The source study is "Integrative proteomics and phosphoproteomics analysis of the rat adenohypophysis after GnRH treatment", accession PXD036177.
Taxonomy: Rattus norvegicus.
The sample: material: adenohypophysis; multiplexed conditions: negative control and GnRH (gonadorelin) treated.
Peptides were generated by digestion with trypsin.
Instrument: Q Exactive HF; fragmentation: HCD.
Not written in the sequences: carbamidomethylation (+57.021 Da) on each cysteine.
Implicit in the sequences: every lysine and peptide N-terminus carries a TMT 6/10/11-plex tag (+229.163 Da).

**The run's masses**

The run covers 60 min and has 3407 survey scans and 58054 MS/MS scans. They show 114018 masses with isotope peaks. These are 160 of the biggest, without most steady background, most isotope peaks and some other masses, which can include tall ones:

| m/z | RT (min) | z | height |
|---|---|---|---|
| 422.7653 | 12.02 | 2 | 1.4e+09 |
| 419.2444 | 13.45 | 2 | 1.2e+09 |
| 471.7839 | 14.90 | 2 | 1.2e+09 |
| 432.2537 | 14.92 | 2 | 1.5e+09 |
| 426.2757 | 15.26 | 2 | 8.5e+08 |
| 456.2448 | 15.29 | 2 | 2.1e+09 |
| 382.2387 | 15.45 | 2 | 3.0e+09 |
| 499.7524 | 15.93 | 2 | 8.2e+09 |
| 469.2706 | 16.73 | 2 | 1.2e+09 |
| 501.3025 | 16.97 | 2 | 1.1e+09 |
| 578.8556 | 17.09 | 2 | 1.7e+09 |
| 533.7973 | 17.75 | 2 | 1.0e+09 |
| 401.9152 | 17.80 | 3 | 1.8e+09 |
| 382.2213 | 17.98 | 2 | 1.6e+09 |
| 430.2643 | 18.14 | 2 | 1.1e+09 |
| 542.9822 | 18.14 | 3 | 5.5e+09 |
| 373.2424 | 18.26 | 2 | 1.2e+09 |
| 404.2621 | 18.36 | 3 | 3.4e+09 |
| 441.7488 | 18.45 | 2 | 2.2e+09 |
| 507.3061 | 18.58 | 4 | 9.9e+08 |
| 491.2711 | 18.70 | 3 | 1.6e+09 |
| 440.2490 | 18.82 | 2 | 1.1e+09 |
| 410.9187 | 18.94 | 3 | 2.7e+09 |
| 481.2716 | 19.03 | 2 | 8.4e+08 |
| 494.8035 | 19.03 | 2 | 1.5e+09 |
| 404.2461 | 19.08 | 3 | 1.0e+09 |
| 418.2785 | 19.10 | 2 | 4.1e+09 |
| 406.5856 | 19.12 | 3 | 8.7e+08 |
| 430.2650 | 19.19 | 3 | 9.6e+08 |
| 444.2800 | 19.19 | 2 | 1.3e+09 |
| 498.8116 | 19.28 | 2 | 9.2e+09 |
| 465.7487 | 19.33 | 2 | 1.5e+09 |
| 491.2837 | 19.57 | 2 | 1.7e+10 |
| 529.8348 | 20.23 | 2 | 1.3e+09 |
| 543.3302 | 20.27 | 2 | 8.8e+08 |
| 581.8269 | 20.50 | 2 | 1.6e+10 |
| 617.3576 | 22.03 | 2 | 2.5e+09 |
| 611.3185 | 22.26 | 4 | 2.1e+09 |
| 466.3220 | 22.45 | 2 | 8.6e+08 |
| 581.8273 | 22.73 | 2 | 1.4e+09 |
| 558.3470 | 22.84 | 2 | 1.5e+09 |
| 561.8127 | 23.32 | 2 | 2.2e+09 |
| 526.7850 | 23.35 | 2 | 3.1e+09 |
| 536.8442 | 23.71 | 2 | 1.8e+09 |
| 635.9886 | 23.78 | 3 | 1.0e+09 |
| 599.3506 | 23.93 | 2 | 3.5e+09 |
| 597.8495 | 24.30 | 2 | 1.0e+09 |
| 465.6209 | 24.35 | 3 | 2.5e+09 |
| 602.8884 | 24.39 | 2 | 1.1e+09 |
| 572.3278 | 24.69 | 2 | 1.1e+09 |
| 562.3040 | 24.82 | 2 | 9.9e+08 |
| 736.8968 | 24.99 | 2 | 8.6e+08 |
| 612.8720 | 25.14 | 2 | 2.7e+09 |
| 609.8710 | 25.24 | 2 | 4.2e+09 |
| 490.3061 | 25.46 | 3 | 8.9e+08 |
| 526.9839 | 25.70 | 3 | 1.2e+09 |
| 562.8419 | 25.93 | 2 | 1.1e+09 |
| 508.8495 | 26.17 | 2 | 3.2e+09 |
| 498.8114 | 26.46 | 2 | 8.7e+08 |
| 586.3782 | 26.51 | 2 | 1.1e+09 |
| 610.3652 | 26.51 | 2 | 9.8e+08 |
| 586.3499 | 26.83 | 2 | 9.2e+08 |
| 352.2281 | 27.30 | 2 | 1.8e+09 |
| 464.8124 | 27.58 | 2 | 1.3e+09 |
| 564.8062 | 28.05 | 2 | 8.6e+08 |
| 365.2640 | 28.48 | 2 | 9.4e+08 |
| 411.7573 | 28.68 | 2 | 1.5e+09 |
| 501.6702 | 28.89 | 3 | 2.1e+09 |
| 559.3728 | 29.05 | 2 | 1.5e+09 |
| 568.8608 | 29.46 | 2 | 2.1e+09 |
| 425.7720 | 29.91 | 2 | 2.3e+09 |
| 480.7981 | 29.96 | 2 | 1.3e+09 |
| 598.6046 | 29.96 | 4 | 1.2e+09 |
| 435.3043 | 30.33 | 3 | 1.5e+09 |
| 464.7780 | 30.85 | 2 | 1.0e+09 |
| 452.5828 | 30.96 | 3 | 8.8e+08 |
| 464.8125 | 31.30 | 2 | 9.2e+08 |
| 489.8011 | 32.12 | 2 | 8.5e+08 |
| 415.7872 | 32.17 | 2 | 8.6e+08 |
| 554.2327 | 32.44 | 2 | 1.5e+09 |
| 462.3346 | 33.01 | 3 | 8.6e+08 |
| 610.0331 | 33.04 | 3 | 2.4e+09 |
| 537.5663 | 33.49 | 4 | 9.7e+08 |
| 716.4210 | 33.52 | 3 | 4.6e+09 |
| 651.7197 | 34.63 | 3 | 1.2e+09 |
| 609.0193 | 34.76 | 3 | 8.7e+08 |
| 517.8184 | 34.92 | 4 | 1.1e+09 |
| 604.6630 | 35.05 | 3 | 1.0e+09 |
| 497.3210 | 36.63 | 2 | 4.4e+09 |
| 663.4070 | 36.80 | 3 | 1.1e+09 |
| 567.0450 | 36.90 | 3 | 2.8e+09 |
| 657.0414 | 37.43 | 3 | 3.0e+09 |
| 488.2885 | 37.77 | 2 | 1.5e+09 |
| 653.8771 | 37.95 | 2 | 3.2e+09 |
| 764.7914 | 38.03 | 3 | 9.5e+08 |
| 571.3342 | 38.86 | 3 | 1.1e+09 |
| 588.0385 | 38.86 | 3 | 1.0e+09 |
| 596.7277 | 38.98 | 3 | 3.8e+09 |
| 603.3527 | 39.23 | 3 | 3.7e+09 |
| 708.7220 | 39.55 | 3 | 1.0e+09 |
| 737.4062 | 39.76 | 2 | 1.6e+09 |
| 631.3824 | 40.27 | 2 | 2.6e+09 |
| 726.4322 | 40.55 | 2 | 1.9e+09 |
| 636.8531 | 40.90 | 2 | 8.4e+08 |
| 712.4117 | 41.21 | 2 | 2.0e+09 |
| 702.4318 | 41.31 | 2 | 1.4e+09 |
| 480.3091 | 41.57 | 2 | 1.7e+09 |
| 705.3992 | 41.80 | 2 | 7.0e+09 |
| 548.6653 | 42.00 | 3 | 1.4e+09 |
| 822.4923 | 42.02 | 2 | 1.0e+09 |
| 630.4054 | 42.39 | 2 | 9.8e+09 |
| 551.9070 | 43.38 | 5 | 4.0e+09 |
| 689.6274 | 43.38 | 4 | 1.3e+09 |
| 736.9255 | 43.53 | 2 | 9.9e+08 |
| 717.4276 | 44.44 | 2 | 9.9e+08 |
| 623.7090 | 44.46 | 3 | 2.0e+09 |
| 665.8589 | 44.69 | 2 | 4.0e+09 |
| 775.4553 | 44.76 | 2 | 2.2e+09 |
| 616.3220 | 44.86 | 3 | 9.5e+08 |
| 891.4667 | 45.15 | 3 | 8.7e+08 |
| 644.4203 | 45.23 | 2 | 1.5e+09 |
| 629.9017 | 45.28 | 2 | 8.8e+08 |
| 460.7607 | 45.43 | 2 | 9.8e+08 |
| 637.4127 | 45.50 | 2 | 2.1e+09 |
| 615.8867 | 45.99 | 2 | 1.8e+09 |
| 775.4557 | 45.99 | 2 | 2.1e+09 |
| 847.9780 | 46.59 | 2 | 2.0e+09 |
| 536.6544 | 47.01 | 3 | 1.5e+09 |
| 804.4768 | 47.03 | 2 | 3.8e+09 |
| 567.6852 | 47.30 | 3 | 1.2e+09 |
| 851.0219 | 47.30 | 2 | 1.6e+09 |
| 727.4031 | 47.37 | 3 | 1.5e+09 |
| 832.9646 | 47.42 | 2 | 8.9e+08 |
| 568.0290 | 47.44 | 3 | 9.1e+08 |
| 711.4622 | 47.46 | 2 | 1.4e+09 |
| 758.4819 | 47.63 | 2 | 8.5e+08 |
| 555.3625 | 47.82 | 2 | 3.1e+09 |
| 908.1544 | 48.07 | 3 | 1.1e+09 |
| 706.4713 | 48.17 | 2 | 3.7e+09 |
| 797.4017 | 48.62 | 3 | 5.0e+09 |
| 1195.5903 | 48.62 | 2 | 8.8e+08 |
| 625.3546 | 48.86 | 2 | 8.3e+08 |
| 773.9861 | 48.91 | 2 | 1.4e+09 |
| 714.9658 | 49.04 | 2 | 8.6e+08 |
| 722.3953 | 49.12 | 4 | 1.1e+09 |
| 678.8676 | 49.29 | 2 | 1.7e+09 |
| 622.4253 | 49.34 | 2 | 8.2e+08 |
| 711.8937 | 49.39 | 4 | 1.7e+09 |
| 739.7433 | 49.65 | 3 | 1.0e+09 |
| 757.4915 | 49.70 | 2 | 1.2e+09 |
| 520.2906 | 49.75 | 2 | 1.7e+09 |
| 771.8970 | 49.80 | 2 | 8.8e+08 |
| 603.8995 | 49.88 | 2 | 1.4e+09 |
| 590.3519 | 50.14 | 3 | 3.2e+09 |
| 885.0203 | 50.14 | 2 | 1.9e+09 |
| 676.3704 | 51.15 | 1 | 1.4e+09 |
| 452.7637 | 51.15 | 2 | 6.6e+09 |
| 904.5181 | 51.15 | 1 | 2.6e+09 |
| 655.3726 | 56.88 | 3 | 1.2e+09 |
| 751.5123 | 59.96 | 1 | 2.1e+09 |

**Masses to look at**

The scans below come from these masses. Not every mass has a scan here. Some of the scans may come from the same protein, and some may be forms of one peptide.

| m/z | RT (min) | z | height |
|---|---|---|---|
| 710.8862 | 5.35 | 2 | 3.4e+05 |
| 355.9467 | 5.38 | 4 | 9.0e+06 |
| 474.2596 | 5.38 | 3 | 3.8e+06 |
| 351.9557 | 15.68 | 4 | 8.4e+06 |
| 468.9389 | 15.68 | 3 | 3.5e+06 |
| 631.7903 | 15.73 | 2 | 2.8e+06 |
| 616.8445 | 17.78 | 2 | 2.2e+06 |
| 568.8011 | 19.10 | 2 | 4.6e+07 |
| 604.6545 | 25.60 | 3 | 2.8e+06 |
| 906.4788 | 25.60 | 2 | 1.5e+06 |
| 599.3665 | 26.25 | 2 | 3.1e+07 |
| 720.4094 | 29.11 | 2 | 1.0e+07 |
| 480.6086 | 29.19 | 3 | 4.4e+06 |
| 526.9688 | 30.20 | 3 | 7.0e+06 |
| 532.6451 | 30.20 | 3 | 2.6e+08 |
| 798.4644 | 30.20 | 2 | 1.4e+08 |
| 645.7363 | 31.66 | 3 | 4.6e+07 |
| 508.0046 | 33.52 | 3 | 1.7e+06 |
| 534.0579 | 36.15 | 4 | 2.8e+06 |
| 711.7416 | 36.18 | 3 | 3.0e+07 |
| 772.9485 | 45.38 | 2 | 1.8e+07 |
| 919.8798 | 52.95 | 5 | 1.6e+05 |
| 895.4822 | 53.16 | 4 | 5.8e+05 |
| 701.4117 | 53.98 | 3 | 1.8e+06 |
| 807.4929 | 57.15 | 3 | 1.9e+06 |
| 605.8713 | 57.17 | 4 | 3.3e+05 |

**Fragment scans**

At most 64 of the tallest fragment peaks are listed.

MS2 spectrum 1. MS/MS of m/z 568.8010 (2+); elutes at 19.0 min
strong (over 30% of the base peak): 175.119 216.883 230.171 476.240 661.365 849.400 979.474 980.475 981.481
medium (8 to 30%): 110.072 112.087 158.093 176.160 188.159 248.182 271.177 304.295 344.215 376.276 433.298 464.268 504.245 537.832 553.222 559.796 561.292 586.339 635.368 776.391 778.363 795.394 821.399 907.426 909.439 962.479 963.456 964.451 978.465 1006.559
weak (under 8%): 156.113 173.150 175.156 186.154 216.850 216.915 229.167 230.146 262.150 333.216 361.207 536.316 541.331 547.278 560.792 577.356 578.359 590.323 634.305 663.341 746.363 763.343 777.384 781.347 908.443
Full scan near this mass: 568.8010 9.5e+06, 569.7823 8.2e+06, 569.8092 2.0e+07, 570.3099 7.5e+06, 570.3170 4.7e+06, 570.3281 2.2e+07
Labelled peaks:
| m/z | ion |
|---|---|
| 175.12 | y1 |
| 590.32 | y6 |
| 661.37 | y7 |
| 776.39 | y8 |
| 361.21 | b1 |
| 476.24 | b2 |
| 547.28 | b3 |
| 634.31 | b4 |
| 778.36 | b6 |
| 849.40 | b7 |
| 962.48 | b8 |
| 158.09 | y1-NH3 |
| 271.18 | y2-NH3 |
| 333.22 | a1 |
| 821.40 | a7 |
| 559.80 | precursor-H2O^2 |
| 112.09 | immonium R-NH3 |
| 230.17 | whole tag |
Candidate peptides:
#1 MDASSGALR (99%)
Protein: TP53-binding protein 1 (Tp53bp1, F1M842)

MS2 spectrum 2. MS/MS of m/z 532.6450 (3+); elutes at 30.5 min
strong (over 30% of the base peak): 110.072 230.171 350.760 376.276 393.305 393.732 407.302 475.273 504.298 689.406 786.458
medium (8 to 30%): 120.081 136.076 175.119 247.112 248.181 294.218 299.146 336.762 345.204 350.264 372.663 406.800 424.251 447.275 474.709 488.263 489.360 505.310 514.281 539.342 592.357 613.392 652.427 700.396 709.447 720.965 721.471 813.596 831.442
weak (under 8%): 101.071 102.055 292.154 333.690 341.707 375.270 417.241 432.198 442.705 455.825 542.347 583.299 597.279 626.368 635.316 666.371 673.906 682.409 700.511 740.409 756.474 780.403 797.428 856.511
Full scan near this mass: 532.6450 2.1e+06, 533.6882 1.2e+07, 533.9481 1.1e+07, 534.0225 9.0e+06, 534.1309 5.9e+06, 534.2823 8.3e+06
Labelled peaks:
| m/z | ion |
|---|---|
| 376.28 | y1 |
| 539.34 | y2 |
| 626.37 | y3 |
| 740.41 | y4 |
| 797.43 | y5 |
| 542.35 | b3 |
| 613.39 | b4 |
| 856.51 | b7 |
| 780.40 | y5-NH3 |
| 583.30 | y9-NH3^2 |
| 682.41 | b5-H2O |
| 101.07 | immonium Q |
| 136.08 | immonium Y |
| 230.17 | whole tag |
Candidate peptides:
#1 ALQASVGNSYK (90%)
Protein: Lysosome-associated membrane glycoprotein 1 (Lamp1, P14562)

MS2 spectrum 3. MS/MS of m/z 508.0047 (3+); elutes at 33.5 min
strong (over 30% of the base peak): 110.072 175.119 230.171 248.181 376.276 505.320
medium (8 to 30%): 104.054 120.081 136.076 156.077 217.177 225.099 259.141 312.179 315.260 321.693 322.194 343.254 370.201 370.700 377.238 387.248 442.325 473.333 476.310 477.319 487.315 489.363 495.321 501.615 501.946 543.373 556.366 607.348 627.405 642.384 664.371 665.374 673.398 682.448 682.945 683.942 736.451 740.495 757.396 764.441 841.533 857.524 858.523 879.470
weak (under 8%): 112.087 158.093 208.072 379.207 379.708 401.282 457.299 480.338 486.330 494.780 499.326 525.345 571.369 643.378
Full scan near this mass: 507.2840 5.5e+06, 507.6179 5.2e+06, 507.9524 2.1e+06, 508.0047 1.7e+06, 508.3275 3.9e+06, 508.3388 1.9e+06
Labelled peaks:
| m/z | ion |
|---|---|
| 376.28 | y1 |
| 473.33 | y2 |
| 401.28 | b3^2 |
| 525.35 | b5^2 |
| 120.08 | immonium F |
| 230.17 | whole tag |
Candidate peptides:
#1 KLTTFPK (85%)
Protein: Phosphatidylinositol-3,4,5-trisphosphate-dependent Rac exchange factor 2 (Prex2, A0ABK0L6V7)

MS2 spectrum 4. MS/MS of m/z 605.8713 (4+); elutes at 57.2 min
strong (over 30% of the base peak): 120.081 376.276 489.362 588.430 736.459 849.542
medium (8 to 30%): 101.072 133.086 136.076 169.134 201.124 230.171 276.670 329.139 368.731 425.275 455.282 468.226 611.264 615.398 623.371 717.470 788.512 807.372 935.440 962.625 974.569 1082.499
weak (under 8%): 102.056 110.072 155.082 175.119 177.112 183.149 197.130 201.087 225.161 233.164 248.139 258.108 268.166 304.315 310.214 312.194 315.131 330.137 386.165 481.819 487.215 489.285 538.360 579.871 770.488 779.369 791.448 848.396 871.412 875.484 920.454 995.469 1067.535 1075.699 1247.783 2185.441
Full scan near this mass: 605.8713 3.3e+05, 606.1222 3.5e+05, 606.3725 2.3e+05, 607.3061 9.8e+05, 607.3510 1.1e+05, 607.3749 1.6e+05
Labelled peaks:
| m/z | ion |
|---|---|
| 376.28 | y1 |
| 489.36 | y2 |
| 588.43 | y3 |
| 717.47 | y4 |
| 788.51 | y5 |
| 974.57 | y7 |
| 455.28 | b2 |
| 623.37 | b4 |
| 736.46 | b5 |
| 849.54 | b6 |
| 962.63 | b7 |
| 1075.70 | b8 |
| 1247.78 | b10 |
| 770.49 | y5-H2O |
| 201.09 | AE internal |
| 258.11 | DAA internal |
| 315.13 | AQD internal |
| 386.17 | AAQD internal |
| 101.07 | immonium Q |
| 102.06 | immonium E |
| 230.17 | whole tag |
Candidate peptides:
#1 PQPAILLLTAAQDAAEVLK (99%)
Protein: Torsin-1A-interacting protein 1 (Tor1aip1, Q5PQX1)

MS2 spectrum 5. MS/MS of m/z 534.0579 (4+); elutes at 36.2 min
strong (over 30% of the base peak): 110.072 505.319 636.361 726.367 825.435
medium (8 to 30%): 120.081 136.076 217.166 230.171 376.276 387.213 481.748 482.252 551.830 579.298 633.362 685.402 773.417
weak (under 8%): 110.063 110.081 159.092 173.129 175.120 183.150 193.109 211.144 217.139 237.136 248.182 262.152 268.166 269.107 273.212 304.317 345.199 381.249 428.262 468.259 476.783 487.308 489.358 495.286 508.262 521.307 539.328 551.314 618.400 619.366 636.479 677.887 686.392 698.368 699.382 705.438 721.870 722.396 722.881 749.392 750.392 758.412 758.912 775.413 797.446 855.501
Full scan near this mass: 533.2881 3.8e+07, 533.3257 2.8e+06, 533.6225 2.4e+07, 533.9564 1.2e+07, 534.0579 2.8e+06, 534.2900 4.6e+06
Labelled peaks:
| m/z | ion |
|---|---|
| 376.28 | y1 |
| 505.32 | y2 |
| 618.40 | y3 |
| 705.44 | y4 |
| 495.29 | b5^2 |
| 551.83 | b6^2 |
| 633.36 | b7^2 |
| 758.41 | b9^2 |
| 487.31 | y2-H2O |
| 749.39 | b9-H2O^2 |
| 136.08 | immonium Y |
| 230.17 | whole tag |
| 758.91 | b9^2+i |
Candidate peptides:
#1 KESGELYYSIEK (99%)
Protein: TP53-binding protein 1 (Tp53bp1, F1M842)
Probably co-isolated: DYAFVHMEK (3+, m/z 533.29): b2 508.26, b3 579.30, y3 636.36, b4 726.37, y4 773.42, b5 825.44

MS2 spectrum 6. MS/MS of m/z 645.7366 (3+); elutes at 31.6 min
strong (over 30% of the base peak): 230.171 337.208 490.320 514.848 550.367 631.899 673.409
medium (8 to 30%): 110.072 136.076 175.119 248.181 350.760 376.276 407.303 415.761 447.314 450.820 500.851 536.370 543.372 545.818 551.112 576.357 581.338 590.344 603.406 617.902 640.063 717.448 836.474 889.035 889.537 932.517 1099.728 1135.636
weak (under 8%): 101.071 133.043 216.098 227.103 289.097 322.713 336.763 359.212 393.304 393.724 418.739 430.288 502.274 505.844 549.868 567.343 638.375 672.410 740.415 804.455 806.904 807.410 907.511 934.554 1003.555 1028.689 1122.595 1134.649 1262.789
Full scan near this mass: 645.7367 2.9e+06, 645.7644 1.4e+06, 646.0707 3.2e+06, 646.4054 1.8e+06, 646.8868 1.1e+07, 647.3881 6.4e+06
Labelled peaks: no assignments
Candidate peptides: not identified

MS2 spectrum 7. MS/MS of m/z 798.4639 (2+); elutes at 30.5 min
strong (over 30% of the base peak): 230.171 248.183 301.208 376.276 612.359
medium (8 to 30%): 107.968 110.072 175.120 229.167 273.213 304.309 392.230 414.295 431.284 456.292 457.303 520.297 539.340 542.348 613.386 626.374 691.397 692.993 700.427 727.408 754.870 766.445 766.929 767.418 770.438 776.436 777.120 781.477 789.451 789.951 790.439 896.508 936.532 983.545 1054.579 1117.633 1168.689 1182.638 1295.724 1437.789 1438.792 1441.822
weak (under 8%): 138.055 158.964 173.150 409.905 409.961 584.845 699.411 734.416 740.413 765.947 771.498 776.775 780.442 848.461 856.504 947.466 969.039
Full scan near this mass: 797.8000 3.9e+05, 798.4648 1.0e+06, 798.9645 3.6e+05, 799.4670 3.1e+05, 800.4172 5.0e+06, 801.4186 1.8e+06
Same neutral mass as scan 2, in a different charge state and at about the same time. Recurring here: scan 2's b3, b4, b7, y1, y2, y3 and y4.
Labelled peaks:
| m/z | ion |
|---|---|
| 376.28 | y1 |
| 539.34 | y2 |
| 626.37 | y3 |
| 740.41 | y4 |
| 896.51 | y6 |
| 983.55 | y7 |
| 1054.58 | y8 |
| 1182.64 | y9 |
| 1295.72 | y10 |
| 301.21 | b1 |
| 414.30 | b2 |
| 542.35 | b3 |
| 613.39 | b4 |
| 700.43 | b5 |
| 856.50 | b7 |
| 781.48 | b6-H2O |
| 273.21 | a1 |
| 789.45 | precursor-H2O^2 |
| 789.95 | precursor-NH3^2 |
| 230.17 | whole tag |
Candidate peptides:
#1 ALQASVGNSYK (99%)
Protein: Lysosome-associated membrane glycoprotein 1 (Lamp1, P14562)

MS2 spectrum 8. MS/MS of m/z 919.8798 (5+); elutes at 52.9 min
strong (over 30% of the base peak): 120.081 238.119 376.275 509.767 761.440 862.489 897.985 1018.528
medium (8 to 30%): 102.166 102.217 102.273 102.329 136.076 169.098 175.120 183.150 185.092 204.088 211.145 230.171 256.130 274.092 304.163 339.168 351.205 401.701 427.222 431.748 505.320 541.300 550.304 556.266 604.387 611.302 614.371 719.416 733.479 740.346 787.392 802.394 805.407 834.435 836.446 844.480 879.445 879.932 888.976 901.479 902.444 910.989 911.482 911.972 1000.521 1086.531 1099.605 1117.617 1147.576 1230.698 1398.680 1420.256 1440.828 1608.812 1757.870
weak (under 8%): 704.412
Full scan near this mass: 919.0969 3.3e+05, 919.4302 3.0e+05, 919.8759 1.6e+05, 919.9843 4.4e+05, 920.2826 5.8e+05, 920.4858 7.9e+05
Labelled peaks:
| m/z | ion |
|---|---|
| 376.28 | y1 |
| 505.32 | y2 |
| 604.39 | y3 |
| 719.42 | y4 |
| 834.44 | y5 |
| 1018.53 | y7 |
| 509.77 | y7^2 |
| 1147.58 | y8 |
| 787.39 | y12^2 |
| 1757.87 | y14 |
| 879.45 | y14^2 |
| 614.37 | b4 |
| 761.44 | b5 |
| 862.49 | b6 |
| 1117.62 | b9 |
| 1230.70 | b10 |
| 1440.83 | b12 |
| 351.21 | y4-H2O^2 |
| 1000.52 | y7-H2O |
| 844.48 | b6-H2O |
| 1099.61 | b9-H2O |
| 169.10 | PA internal |
| 183.15 | LP-CO internal |
| 185.09 | PS internal |
| 211.15 | LP internal |
| 238.12 | PAS-H2O internal |
| 256.13 | PAS internal |
| 427.22 | PSLE internal |
| 556.27 | PSLEE internal |
| 611.30 | PSPSLE internal |
| 120.08 | immonium F |
| 230.17 | whole tag |
Candidate peptides:
#1 STPVFTPASLPIPSQPEFSHDIFIPSPSLEEPSN[+0.9840]DVEK (90%)
Protein: TP53-binding protein 1 (Tp53bp1, F1M842)

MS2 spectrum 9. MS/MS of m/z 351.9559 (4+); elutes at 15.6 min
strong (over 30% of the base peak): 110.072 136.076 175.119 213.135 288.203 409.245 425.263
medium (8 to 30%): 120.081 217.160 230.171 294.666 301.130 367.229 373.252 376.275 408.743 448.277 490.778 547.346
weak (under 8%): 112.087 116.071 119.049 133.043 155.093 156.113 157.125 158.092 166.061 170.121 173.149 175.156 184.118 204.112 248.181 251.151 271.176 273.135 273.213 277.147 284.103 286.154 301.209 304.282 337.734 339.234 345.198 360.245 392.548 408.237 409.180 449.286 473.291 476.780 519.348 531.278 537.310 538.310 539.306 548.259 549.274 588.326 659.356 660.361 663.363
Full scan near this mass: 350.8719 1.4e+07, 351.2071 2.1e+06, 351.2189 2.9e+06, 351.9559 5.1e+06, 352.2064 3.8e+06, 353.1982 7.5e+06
Labelled peaks:
| m/z | ion |
|---|---|
| 175.12 | y1 |
| 288.20 | y2 |
| 425.26 | y3 |
| 213.14 | y3^2 |
| 588.33 | y4 |
| 294.67 | y4^2 |
| 345.20 | b1 |
| 409.25 | b3^2 |
| 490.78 | b4^2 |
| 158.09 | y1-NH3 |
| 271.18 | y2-NH3 |
| 408.24 | y3-NH3 |
| 286.15 | y4-NH3^2 |
| 251.15 | HL internal |
| 273.14 | YH-CO internal |
| 301.13 | YH internal |
| 473.29 | KD internal |
| 110.07 | immonium H |
| 112.09 | immonium R-NH3 |
| 136.08 | immonium Y |
| 230.17 | whole tag |
Candidate peptides:
#1 DKDYHLR (99%)
Protein: Phosphatidylinositol-3,4,5-trisphosphate-dependent Rac exchange factor 2 (Prex2, A0ABK0L6V7)

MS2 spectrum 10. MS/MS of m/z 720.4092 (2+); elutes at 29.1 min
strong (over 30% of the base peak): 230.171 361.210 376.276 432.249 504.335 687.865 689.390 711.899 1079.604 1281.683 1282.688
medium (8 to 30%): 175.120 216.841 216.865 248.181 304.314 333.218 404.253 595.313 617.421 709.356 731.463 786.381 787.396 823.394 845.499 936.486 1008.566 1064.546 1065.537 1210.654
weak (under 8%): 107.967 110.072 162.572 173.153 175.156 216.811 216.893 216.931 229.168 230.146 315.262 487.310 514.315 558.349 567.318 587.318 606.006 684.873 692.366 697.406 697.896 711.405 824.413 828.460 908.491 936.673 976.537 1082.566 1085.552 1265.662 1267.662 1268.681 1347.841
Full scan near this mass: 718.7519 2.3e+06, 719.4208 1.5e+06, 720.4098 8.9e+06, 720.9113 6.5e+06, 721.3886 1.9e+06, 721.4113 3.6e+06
Labelled peaks:
| m/z | ion |
|---|---|
| 376.28 | y1 |
| 504.34 | y2 |
| 617.42 | y3 |
| 731.46 | y4 |
| 845.50 | y5 |
| 1008.57 | y6 |
| 1079.60 | y7 |
| 361.21 | b1 |
| 432.25 | b2 |
| 595.31 | b3 |
| 709.36 | b4 |
| 823.39 | b5 |
| 936.49 | b6 |
| 1064.55 | b7 |
| 487.31 | y2-NH3 |
| 333.22 | a1 |
| 404.25 | a2 |
| 567.32 | a3 |
| 908.49 | a6 |
| 711.41 | precursor-H2O^2 |
| 711.90 | precursor-NH3^2 |
| 230.17 | whole tag |
Candidate peptides:
#1 MAYNNIQK (99%)
Protein: Torsin-1A-interacting protein 1 (Tor1aip1, Q5PQX1)

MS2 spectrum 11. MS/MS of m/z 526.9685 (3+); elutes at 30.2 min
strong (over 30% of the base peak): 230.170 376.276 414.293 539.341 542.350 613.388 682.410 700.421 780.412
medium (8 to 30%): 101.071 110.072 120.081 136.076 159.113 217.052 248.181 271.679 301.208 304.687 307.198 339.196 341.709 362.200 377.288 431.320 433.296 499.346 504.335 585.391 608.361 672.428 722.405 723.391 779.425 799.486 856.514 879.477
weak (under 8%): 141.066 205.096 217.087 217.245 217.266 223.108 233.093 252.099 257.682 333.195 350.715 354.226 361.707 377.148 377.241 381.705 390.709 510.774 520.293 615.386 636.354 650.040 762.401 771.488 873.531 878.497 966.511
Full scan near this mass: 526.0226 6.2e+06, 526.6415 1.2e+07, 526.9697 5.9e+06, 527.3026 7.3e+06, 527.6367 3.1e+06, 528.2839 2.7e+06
Compared with scan 2, the neutral mass is about 17.03 Da lighter. The peaks in common include that scan's b3, b4, b7, y1 and y2. Moved by the same mass: scan 2's y4 to 723.39, y5 to 780.41.
Labelled peaks:
| m/z | ion |
|---|---|
| 376.28 | y1 |
| 539.34 | y2 |
| 723.39 | y4 |
| 362.20 | y4^2 |
| 780.41 | y5 |
| 390.71 | y5^2 |
| 879.48 | y6 |
| 966.51 | y7 |
| 301.21 | b1 |
| 414.29 | b2 |
| 542.35 | b3 |
| 613.39 | b4 |
| 700.42 | b5 |
| 799.49 | b6 |
| 856.51 | b7 |
| 608.36 | y3-H2O |
| 304.69 | y3-H2O^2 |
| 762.40 | y5-H2O |
| 381.71 | y5-H2O^2 |
| 682.41 | b5-H2O |
| 585.39 | a4 |
| 672.43 | a5 |
| 101.07 | immonium Q |
| 136.08 | immonium Y |
| 230.17 | whole tag |
Candidate peptides:
#1 ALQASVGN[-17.0265]SYK (75%)
Protein: Lysosome-associated membrane glycoprotein 1 (Lamp1, P14562), if the peptide is right

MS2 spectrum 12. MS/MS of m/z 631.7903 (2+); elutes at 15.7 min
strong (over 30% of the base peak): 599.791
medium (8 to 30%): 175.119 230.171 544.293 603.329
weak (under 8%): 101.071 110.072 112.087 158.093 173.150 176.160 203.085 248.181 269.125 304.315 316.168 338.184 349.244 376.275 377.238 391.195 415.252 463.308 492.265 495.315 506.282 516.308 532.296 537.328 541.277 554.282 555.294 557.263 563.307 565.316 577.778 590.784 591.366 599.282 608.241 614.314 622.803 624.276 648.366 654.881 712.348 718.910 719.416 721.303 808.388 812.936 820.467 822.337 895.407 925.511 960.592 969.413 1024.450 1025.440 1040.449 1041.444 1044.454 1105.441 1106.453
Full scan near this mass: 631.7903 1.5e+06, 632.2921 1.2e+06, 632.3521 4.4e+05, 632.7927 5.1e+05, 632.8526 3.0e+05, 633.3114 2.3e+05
Labelled peaks:
| m/z | ion |
|---|---|
| 175.12 | y1 |
| 391.20 | y3 |
| 377.24 | b1 |
| 565.32 | b3 |
| 712.35 | b4 |
| 158.09 | y1-NH3 |
| 822.34 | y7-CH4SO |
| 808.39 | b5-CH4SO |
| 349.24 | a1 |
| 537.33 | a3 |
| 599.79 | precursor-CH4SO^2 |
| 112.09 | immonium R-NH3 |
| 230.17 | whole tag |
Candidate peptides:
#1 FTSM[+15.9949]CSER (90%)
Protein: Phosphatidylinositol-3,4,5-trisphosphate-dependent Rac exchange factor 2 (Prex2, A0ABK0L6V7)

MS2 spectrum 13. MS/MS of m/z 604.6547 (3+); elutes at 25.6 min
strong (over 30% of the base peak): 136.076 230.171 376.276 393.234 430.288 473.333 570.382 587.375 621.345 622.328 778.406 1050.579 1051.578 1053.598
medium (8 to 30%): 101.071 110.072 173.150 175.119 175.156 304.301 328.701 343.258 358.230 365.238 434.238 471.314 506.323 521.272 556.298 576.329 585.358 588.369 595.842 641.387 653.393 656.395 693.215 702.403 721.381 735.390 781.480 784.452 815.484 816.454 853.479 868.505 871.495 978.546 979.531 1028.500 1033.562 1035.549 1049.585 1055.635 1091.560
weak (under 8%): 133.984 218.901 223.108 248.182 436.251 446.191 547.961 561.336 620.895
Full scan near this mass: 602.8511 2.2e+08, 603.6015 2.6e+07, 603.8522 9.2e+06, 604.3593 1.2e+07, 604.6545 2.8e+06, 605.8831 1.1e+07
Labelled peaks:
| m/z | ion |
|---|---|
| 175.12 | y1 |
| 434.24 | y4 |
| 521.27 | y5 |
| 721.38 | y7 |
| 778.41 | y8 |
| 1028.50 | y10 |
| 358.23 | b1 |
| 471.31 | b2 |
| 585.36 | b3 |
| 656.40 | b4 |
| 784.45 | b5 |
| 871.50 | b6 |
| 1091.56 | b8 |
| 853.48 | b6-H2O |
| 101.07 | immonium Q |
| 136.08 | immonium Y |
| 230.17 | whole tag |
Candidate peptides:
#1 QLNAQSYGVTSSTAR (99%)
Protein: Nuclear pore complex protein Nup153 (Nup153, P49791)

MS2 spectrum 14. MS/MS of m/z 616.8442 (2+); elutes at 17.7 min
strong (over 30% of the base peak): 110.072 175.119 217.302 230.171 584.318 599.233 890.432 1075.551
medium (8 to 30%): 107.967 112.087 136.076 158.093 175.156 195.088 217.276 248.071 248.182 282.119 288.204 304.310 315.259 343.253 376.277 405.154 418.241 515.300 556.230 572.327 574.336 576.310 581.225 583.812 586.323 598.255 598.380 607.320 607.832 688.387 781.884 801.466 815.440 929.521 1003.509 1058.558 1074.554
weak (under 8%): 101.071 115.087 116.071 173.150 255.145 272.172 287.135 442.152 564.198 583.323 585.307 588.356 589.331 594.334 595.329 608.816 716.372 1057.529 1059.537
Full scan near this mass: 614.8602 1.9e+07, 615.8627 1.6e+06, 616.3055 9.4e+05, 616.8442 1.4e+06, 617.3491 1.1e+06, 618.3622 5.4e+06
Labelled peaks:
| m/z | ion |
|---|---|
| 175.12 | y1 |
| 716.37 | y6 |
| 890.43 | y8 |
| 343.25 | b1 |
| 574.34 | b4 |
| 688.39 | b5 |
| 801.47 | b6 |
| 929.52 | b7 |
| 1058.56 | b8 |
| 158.09 | y1-NH3 |
| 287.14 | y2-NH3 |
| 315.26 | a1 |
| 607.83 | precursor-H2O^2 |
| 101.07 | immonium Q |
| 112.09 | immonium R-NH3 |
| 230.17 | whole tag |
Candidate peptides:
#1 ISSGNIQER (99%)
Protein: Phosphatidylinositol-3,4,5-trisphosphate-dependent Rac exchange factor 2 (Prex2, A0ABK0L6V7)

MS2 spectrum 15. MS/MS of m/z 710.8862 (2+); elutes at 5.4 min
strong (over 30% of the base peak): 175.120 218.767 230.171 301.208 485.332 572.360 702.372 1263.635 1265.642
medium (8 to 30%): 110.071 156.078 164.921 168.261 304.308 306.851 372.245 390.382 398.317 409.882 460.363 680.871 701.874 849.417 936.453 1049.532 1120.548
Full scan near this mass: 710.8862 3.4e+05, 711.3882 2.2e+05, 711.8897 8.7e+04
Labelled peaks:
| m/z | ion |
|---|---|
| 175.12 | y1 |
| 849.42 | y7 |
| 936.45 | y8 |
| 1049.53 | y9 |
| 1120.55 | y10 |
| 301.21 | b1 |
| 372.25 | b2 |
| 485.33 | b3 |
| 572.36 | b4 |
| 701.87 | precursor-H2O^2 |
| 702.37 | precursor-NH3^2 |
| 110.07 | immonium H |
| 230.17 | whole tag |
Candidate peptides:
#1 AALSHGSHQQR (99%)
Protein: Neuronal pentraxin receptor (Nptxr, O35764)

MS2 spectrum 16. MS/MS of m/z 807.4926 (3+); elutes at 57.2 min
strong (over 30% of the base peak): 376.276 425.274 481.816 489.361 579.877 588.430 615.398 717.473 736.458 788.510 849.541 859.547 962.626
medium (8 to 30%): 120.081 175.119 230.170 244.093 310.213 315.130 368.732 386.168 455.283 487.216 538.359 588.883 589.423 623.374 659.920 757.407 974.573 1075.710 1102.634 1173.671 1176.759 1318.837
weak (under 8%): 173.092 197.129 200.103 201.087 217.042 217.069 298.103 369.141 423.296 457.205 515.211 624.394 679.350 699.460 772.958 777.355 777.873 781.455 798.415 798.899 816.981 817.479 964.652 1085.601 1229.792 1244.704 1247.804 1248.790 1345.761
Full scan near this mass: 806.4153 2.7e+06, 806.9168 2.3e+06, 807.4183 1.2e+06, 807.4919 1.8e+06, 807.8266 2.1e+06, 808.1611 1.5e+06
Same neutral mass as scan 4, in a different charge state and at about the same time. Shared peaks include scan 4's b8, b10, y1, y2, y3, y4, y5 and y7.
Labelled peaks:
| m/z | ion |
|---|---|
| 376.28 | y1 |
| 489.36 | y2 |
| 588.43 | y3 |
| 717.47 | y4 |
| 788.51 | y5 |
| 859.55 | y6 |
| 974.57 | y7 |
| 1102.63 | y8 |
| 1173.67 | y9 |
| 1244.70 | y10 |
| 1345.76 | y11 |
| 455.28 | b2 |
| 623.37 | b4 |
| 736.46 | b5 |
| 849.54 | b6 |
| 962.63 | b7 |
| 1075.71 | b8 |
| 1176.76 | b9 |
| 1247.80 | b10 |
| 1318.84 | b11 |
| 699.46 | y4-H2O |
| 1085.60 | y8-NH3 |
| 1229.79 | b10-H2O |
| 173.09 | TA internal |
| 200.10 | AQ internal |
| 201.09 | AE internal |
| 244.09 | QD internal |
| 315.13 | AQD internal |
| 386.17 | AAQD internal |
| 230.17 | whole tag |
Candidate peptides:
#1 PQPAILLLTAAQDAAEVLK (99%)
Protein: Torsin-1A-interacting protein 1 (Tor1aip1, Q5PQX1)

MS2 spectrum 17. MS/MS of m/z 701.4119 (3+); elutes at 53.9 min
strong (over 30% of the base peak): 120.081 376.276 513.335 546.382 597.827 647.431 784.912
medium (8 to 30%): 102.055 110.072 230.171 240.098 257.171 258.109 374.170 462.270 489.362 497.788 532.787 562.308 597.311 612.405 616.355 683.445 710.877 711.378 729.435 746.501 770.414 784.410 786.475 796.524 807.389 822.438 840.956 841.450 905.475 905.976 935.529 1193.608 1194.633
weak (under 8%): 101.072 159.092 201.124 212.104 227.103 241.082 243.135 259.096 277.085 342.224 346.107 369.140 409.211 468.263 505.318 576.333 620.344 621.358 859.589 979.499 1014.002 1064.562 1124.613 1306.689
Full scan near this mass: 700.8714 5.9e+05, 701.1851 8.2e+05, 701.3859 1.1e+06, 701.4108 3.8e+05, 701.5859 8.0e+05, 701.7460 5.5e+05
Labelled peaks:
| m/z | ion |
|---|---|
| 376.28 | y1 |
| 513.34 | y2 |
| 257.17 | y2^2 |
| 612.41 | y3 |
| 683.45 | y4 |
| 342.22 | y4^2 |
| 796.52 | y5 |
| 621.36 | b3 |
| 822.44 | b5 |
| 935.53 | b6 |
| 1064.56 | b7 |
| 1193.61 | b8 |
| 1306.69 | b9 |
| 102.06 | immonium E |
| 110.07 | immonium H |
| 120.08 | immonium F |
| 230.17 | whole tag |
Candidate peptides:
#1 MLFSNIEEILAVHK (99%)
Protein: Phosphatidylinositol-3,4,5-trisphosphate-dependent Rac exchange factor 2 (Prex2, A0ABK0L6V7)
Probably co-isolated: QFAPIHAEAPEFIEM[+15.9949]SVEQEILVTGIK (5+, m/z 700.98): y2 489.36, y3 546.38, b3 576.33, y4 647.43, y5 746.50, b5 786.48

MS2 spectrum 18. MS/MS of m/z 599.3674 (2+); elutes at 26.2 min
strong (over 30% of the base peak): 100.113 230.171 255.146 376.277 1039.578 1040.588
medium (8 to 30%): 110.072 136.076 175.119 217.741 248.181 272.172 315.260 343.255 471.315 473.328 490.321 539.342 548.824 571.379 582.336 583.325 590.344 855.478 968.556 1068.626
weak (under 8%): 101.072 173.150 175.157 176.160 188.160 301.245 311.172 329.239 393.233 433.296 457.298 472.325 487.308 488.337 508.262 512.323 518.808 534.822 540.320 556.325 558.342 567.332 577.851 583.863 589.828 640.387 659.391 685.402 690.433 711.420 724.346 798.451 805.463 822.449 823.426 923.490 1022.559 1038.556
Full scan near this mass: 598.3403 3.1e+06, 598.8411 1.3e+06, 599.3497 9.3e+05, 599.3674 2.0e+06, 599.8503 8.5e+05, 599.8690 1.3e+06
Labelled peaks:
| m/z | ion |
|---|---|
| 376.28 | y1 |
| 539.34 | y2 |
| 640.39 | y3 |
| 711.42 | y4 |
| 798.45 | y5 |
| 855.48 | y6 |
| 343.26 | b1 |
| 487.31 | b3 |
| 558.34 | b4 |
| 659.39 | b5 |
| 822.45 | b6 |
| 315.26 | a1 |
| 136.08 | immonium Y |
| 230.17 | whole tag |
Candidate peptides:
#1 IGSATYK (99%)
Protein: Glyoxylate reductase/hydroxypyruvate reductase (Grhpr, A0A8J8XIM5)

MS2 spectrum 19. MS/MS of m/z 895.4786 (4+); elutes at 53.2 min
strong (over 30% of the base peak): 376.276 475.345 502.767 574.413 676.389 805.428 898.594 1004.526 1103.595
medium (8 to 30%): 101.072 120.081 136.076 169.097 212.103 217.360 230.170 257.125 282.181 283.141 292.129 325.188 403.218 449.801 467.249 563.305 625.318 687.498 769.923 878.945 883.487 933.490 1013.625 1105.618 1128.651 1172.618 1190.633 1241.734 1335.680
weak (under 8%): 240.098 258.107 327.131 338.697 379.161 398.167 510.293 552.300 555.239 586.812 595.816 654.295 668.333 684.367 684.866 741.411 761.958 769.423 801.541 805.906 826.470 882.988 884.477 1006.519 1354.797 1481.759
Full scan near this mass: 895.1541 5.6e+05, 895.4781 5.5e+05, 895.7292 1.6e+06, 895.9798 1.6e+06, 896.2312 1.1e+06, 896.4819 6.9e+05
Labelled peaks:
| m/z | ion |
|---|---|
| 376.28 | y1 |
| 475.35 | y2 |
| 574.41 | y3 |
| 687.50 | y4 |
| 801.54 | y5 |
| 898.59 | y6 |
| 449.80 | y6^2 |
| 1013.63 | y7 |
| 1128.65 | y8 |
| 1241.73 | y9 |
| 761.96 | y12^2 |
| 563.31 | b3 |
| 676.39 | b4 |
| 805.43 | b5 |
| 933.49 | b6 |
| 1004.53 | b7 |
| 1103.60 | b8 |
| 1190.63 | b9 |
| 1481.76 | b11 |
| 1172.62 | b9-H2O |
| 1335.68 | b10-H2O |
| 169.10 | PA internal |
| 212.10 | NP internal |
| 240.10 | EQ-H2O internal |
| 257.13 | QQ internal |
| 258.11 | EQ internal |
| 282.18 | PAI internal |
| 283.14 | NPA internal |
| 292.13 | YQ internal |
| 325.19 | PNL internal |
| 327.13 | DNP internal |
| 379.16 | SYQ internal |
| 398.17 | ADNP internal |
| 510.29 | PAIID internal |
| 625.32 | PAIIDD internal |
| 101.07 | immonium Q |
| 120.08 | immonium F |
| 136.08 | immonium Y |
| 230.17 | whole tag |
Candidate peptides:
#1 DAFLEQAVSYQQFADNPAIIDDPNLVVK (99%)
Protein: phosphatidate phosphatase (Lpin1, A6HAS6)

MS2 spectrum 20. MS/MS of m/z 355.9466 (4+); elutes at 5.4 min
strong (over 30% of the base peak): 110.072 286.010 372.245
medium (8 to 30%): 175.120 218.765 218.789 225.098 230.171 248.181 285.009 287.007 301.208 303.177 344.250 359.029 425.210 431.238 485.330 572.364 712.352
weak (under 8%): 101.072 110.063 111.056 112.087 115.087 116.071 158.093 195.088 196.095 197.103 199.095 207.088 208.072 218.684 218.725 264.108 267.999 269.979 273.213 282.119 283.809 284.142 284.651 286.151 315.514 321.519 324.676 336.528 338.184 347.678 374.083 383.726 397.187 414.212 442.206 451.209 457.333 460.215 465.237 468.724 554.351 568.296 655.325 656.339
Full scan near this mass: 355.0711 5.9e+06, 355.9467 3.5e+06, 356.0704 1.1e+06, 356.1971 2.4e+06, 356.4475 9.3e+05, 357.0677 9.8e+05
Same neutral mass as scan 15, at another charge and at about the same time. The peaks in common include scan 15's b1, b2, b3, b4 and y1.
Labelled peaks:
| m/z | ion |
|---|---|
| 175.12 | y1 |
| 303.18 | y2 |
| 431.24 | y3 |
| 568.30 | y4 |
| 284.65 | y4^2 |
| 655.33 | y5 |
| 712.35 | y6 |
| 425.21 | y7^2 |
| 283.81 | y7^3 |
| 468.72 | y8^2 |
| 301.21 | b1 |
| 372.25 | b2 |
| 485.33 | b3 |
| 572.36 | b4 |
| 383.73 | b6^2 |
| 158.09 | y1-NH3 |
| 286.15 | y2-NH3 |
| 414.21 | y3-NH3 |
| 347.68 | y6-H2O^2 |
| 460.22 | y8-NH3^2 |
| 554.35 | b4-H2O |
| 273.21 | a1 |
| 344.25 | a2 |
| 457.33 | a3 |
| 195.09 | HG internal |
| 197.10 | SH-CO internal |
| 207.09 | SH-H2O internal |
| 225.10 | SH internal |
| 264.11 | SHG-H2O internal |
| 282.12 | SHG internal |
| 338.18 | LSH internal |
| 101.07 | immonium Q |
| 110.07 | immonium H |
| 112.09 | immonium R-NH3 |
| 230.17 | whole tag |
Candidate peptides:
#1 AALSHGSHQQR (99%)
Protein: Neuronal pentraxin receptor (Nptxr, O35764)

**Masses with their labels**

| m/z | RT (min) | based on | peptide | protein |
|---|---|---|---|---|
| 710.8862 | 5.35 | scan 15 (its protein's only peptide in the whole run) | AALSHGSHQQR | Nptxr (rests on one peptide) |
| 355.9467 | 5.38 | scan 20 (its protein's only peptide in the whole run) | AALSHGSHQQR | Nptxr (rests on one peptide) |
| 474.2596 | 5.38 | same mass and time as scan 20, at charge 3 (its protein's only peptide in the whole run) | AALSHGSHQQR | Nptxr (rests on one peptide) |
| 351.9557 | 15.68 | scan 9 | DKDYHLR | Prex2 |
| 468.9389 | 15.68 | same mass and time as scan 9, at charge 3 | DKDYHLR | Prex2 |
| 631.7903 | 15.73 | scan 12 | FTSM[+15.9949]CSER | Prex2 |
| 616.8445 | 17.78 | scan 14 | ISSGNIQER | Prex2 |
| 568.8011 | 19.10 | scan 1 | MDASSGALR | Tp53bp1 |
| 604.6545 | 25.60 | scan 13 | QLNAQSYGVTSSTAR | Nup153 |
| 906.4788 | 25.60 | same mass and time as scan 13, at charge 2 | QLNAQSYGVTSSTAR | Nup153 |
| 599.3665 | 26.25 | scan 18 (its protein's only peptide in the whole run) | IGSATYK | Grhpr (rests on one peptide) |
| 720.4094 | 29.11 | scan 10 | MAYNNIQK | Tor1aip1 |
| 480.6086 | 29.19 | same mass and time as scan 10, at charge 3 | MAYNNIQK | Tor1aip1 |
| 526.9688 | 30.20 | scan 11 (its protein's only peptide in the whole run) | ALQASVGN[-17.0265]SYK (uncertain) | Lamp1, if the peptide is right (rests on one peptide) |
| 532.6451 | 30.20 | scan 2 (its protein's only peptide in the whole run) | ALQASVGNSYK | Lamp1 (rests on one peptide) |
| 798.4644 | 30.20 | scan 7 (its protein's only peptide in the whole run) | ALQASVGNSYK | Lamp1 (rests on one peptide) |
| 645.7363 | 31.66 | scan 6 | unknown | - |
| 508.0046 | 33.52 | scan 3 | KLTTFPK | Prex2 |
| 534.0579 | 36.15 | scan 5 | KESGELYYSIEK | Tp53bp1 |
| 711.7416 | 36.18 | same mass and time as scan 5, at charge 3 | KESGELYYSIEK | Tp53bp1 |
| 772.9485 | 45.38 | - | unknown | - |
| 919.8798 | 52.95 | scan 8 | STPVFTPASLPIPSQPEFSHDIFIPSPSLEEPSN[+0.9840]DVEK | Tp53bp1 |
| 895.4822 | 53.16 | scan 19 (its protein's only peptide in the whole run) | DAFLEQAVSYQQFADNPAIIDDPNLVVK | Lpin1 (rests on one peptide) |
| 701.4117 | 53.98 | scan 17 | MLFSNIEEILAVHK | Prex2 |
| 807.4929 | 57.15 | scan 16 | PQPAILLLTAAQDAAEVLK | Tor1aip1 |
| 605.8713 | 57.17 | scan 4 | PQPAILLLTAAQDAAEVLK | Tor1aip1 |

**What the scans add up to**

- Scans 1, 5 and 8: 3 peptides of TP53-binding protein 1 (Tp53bp1, F1M842). These scans cover residues 441-478, 1450-1458 and 1563-1574 of its 1972 residues.
- Scans 3, 9, 12, 14 and 17: 5 peptides of Phosphatidylinositol-3,4,5-trisphosphate-dependent Rac exchange factor 2 (Prex2, A0ABK0L6V7). These scans cover residues 64-77, 247-255, 394-400, 491-497 and 877-884 of its 1598 residues.
- Scans 4, 10 and 16: 2 peptides of Torsin-1A-interacting protein 1 (Tor1aip1, Q5PQX1). These scans cover residues 302-309 and 405-423 of its 583 residues.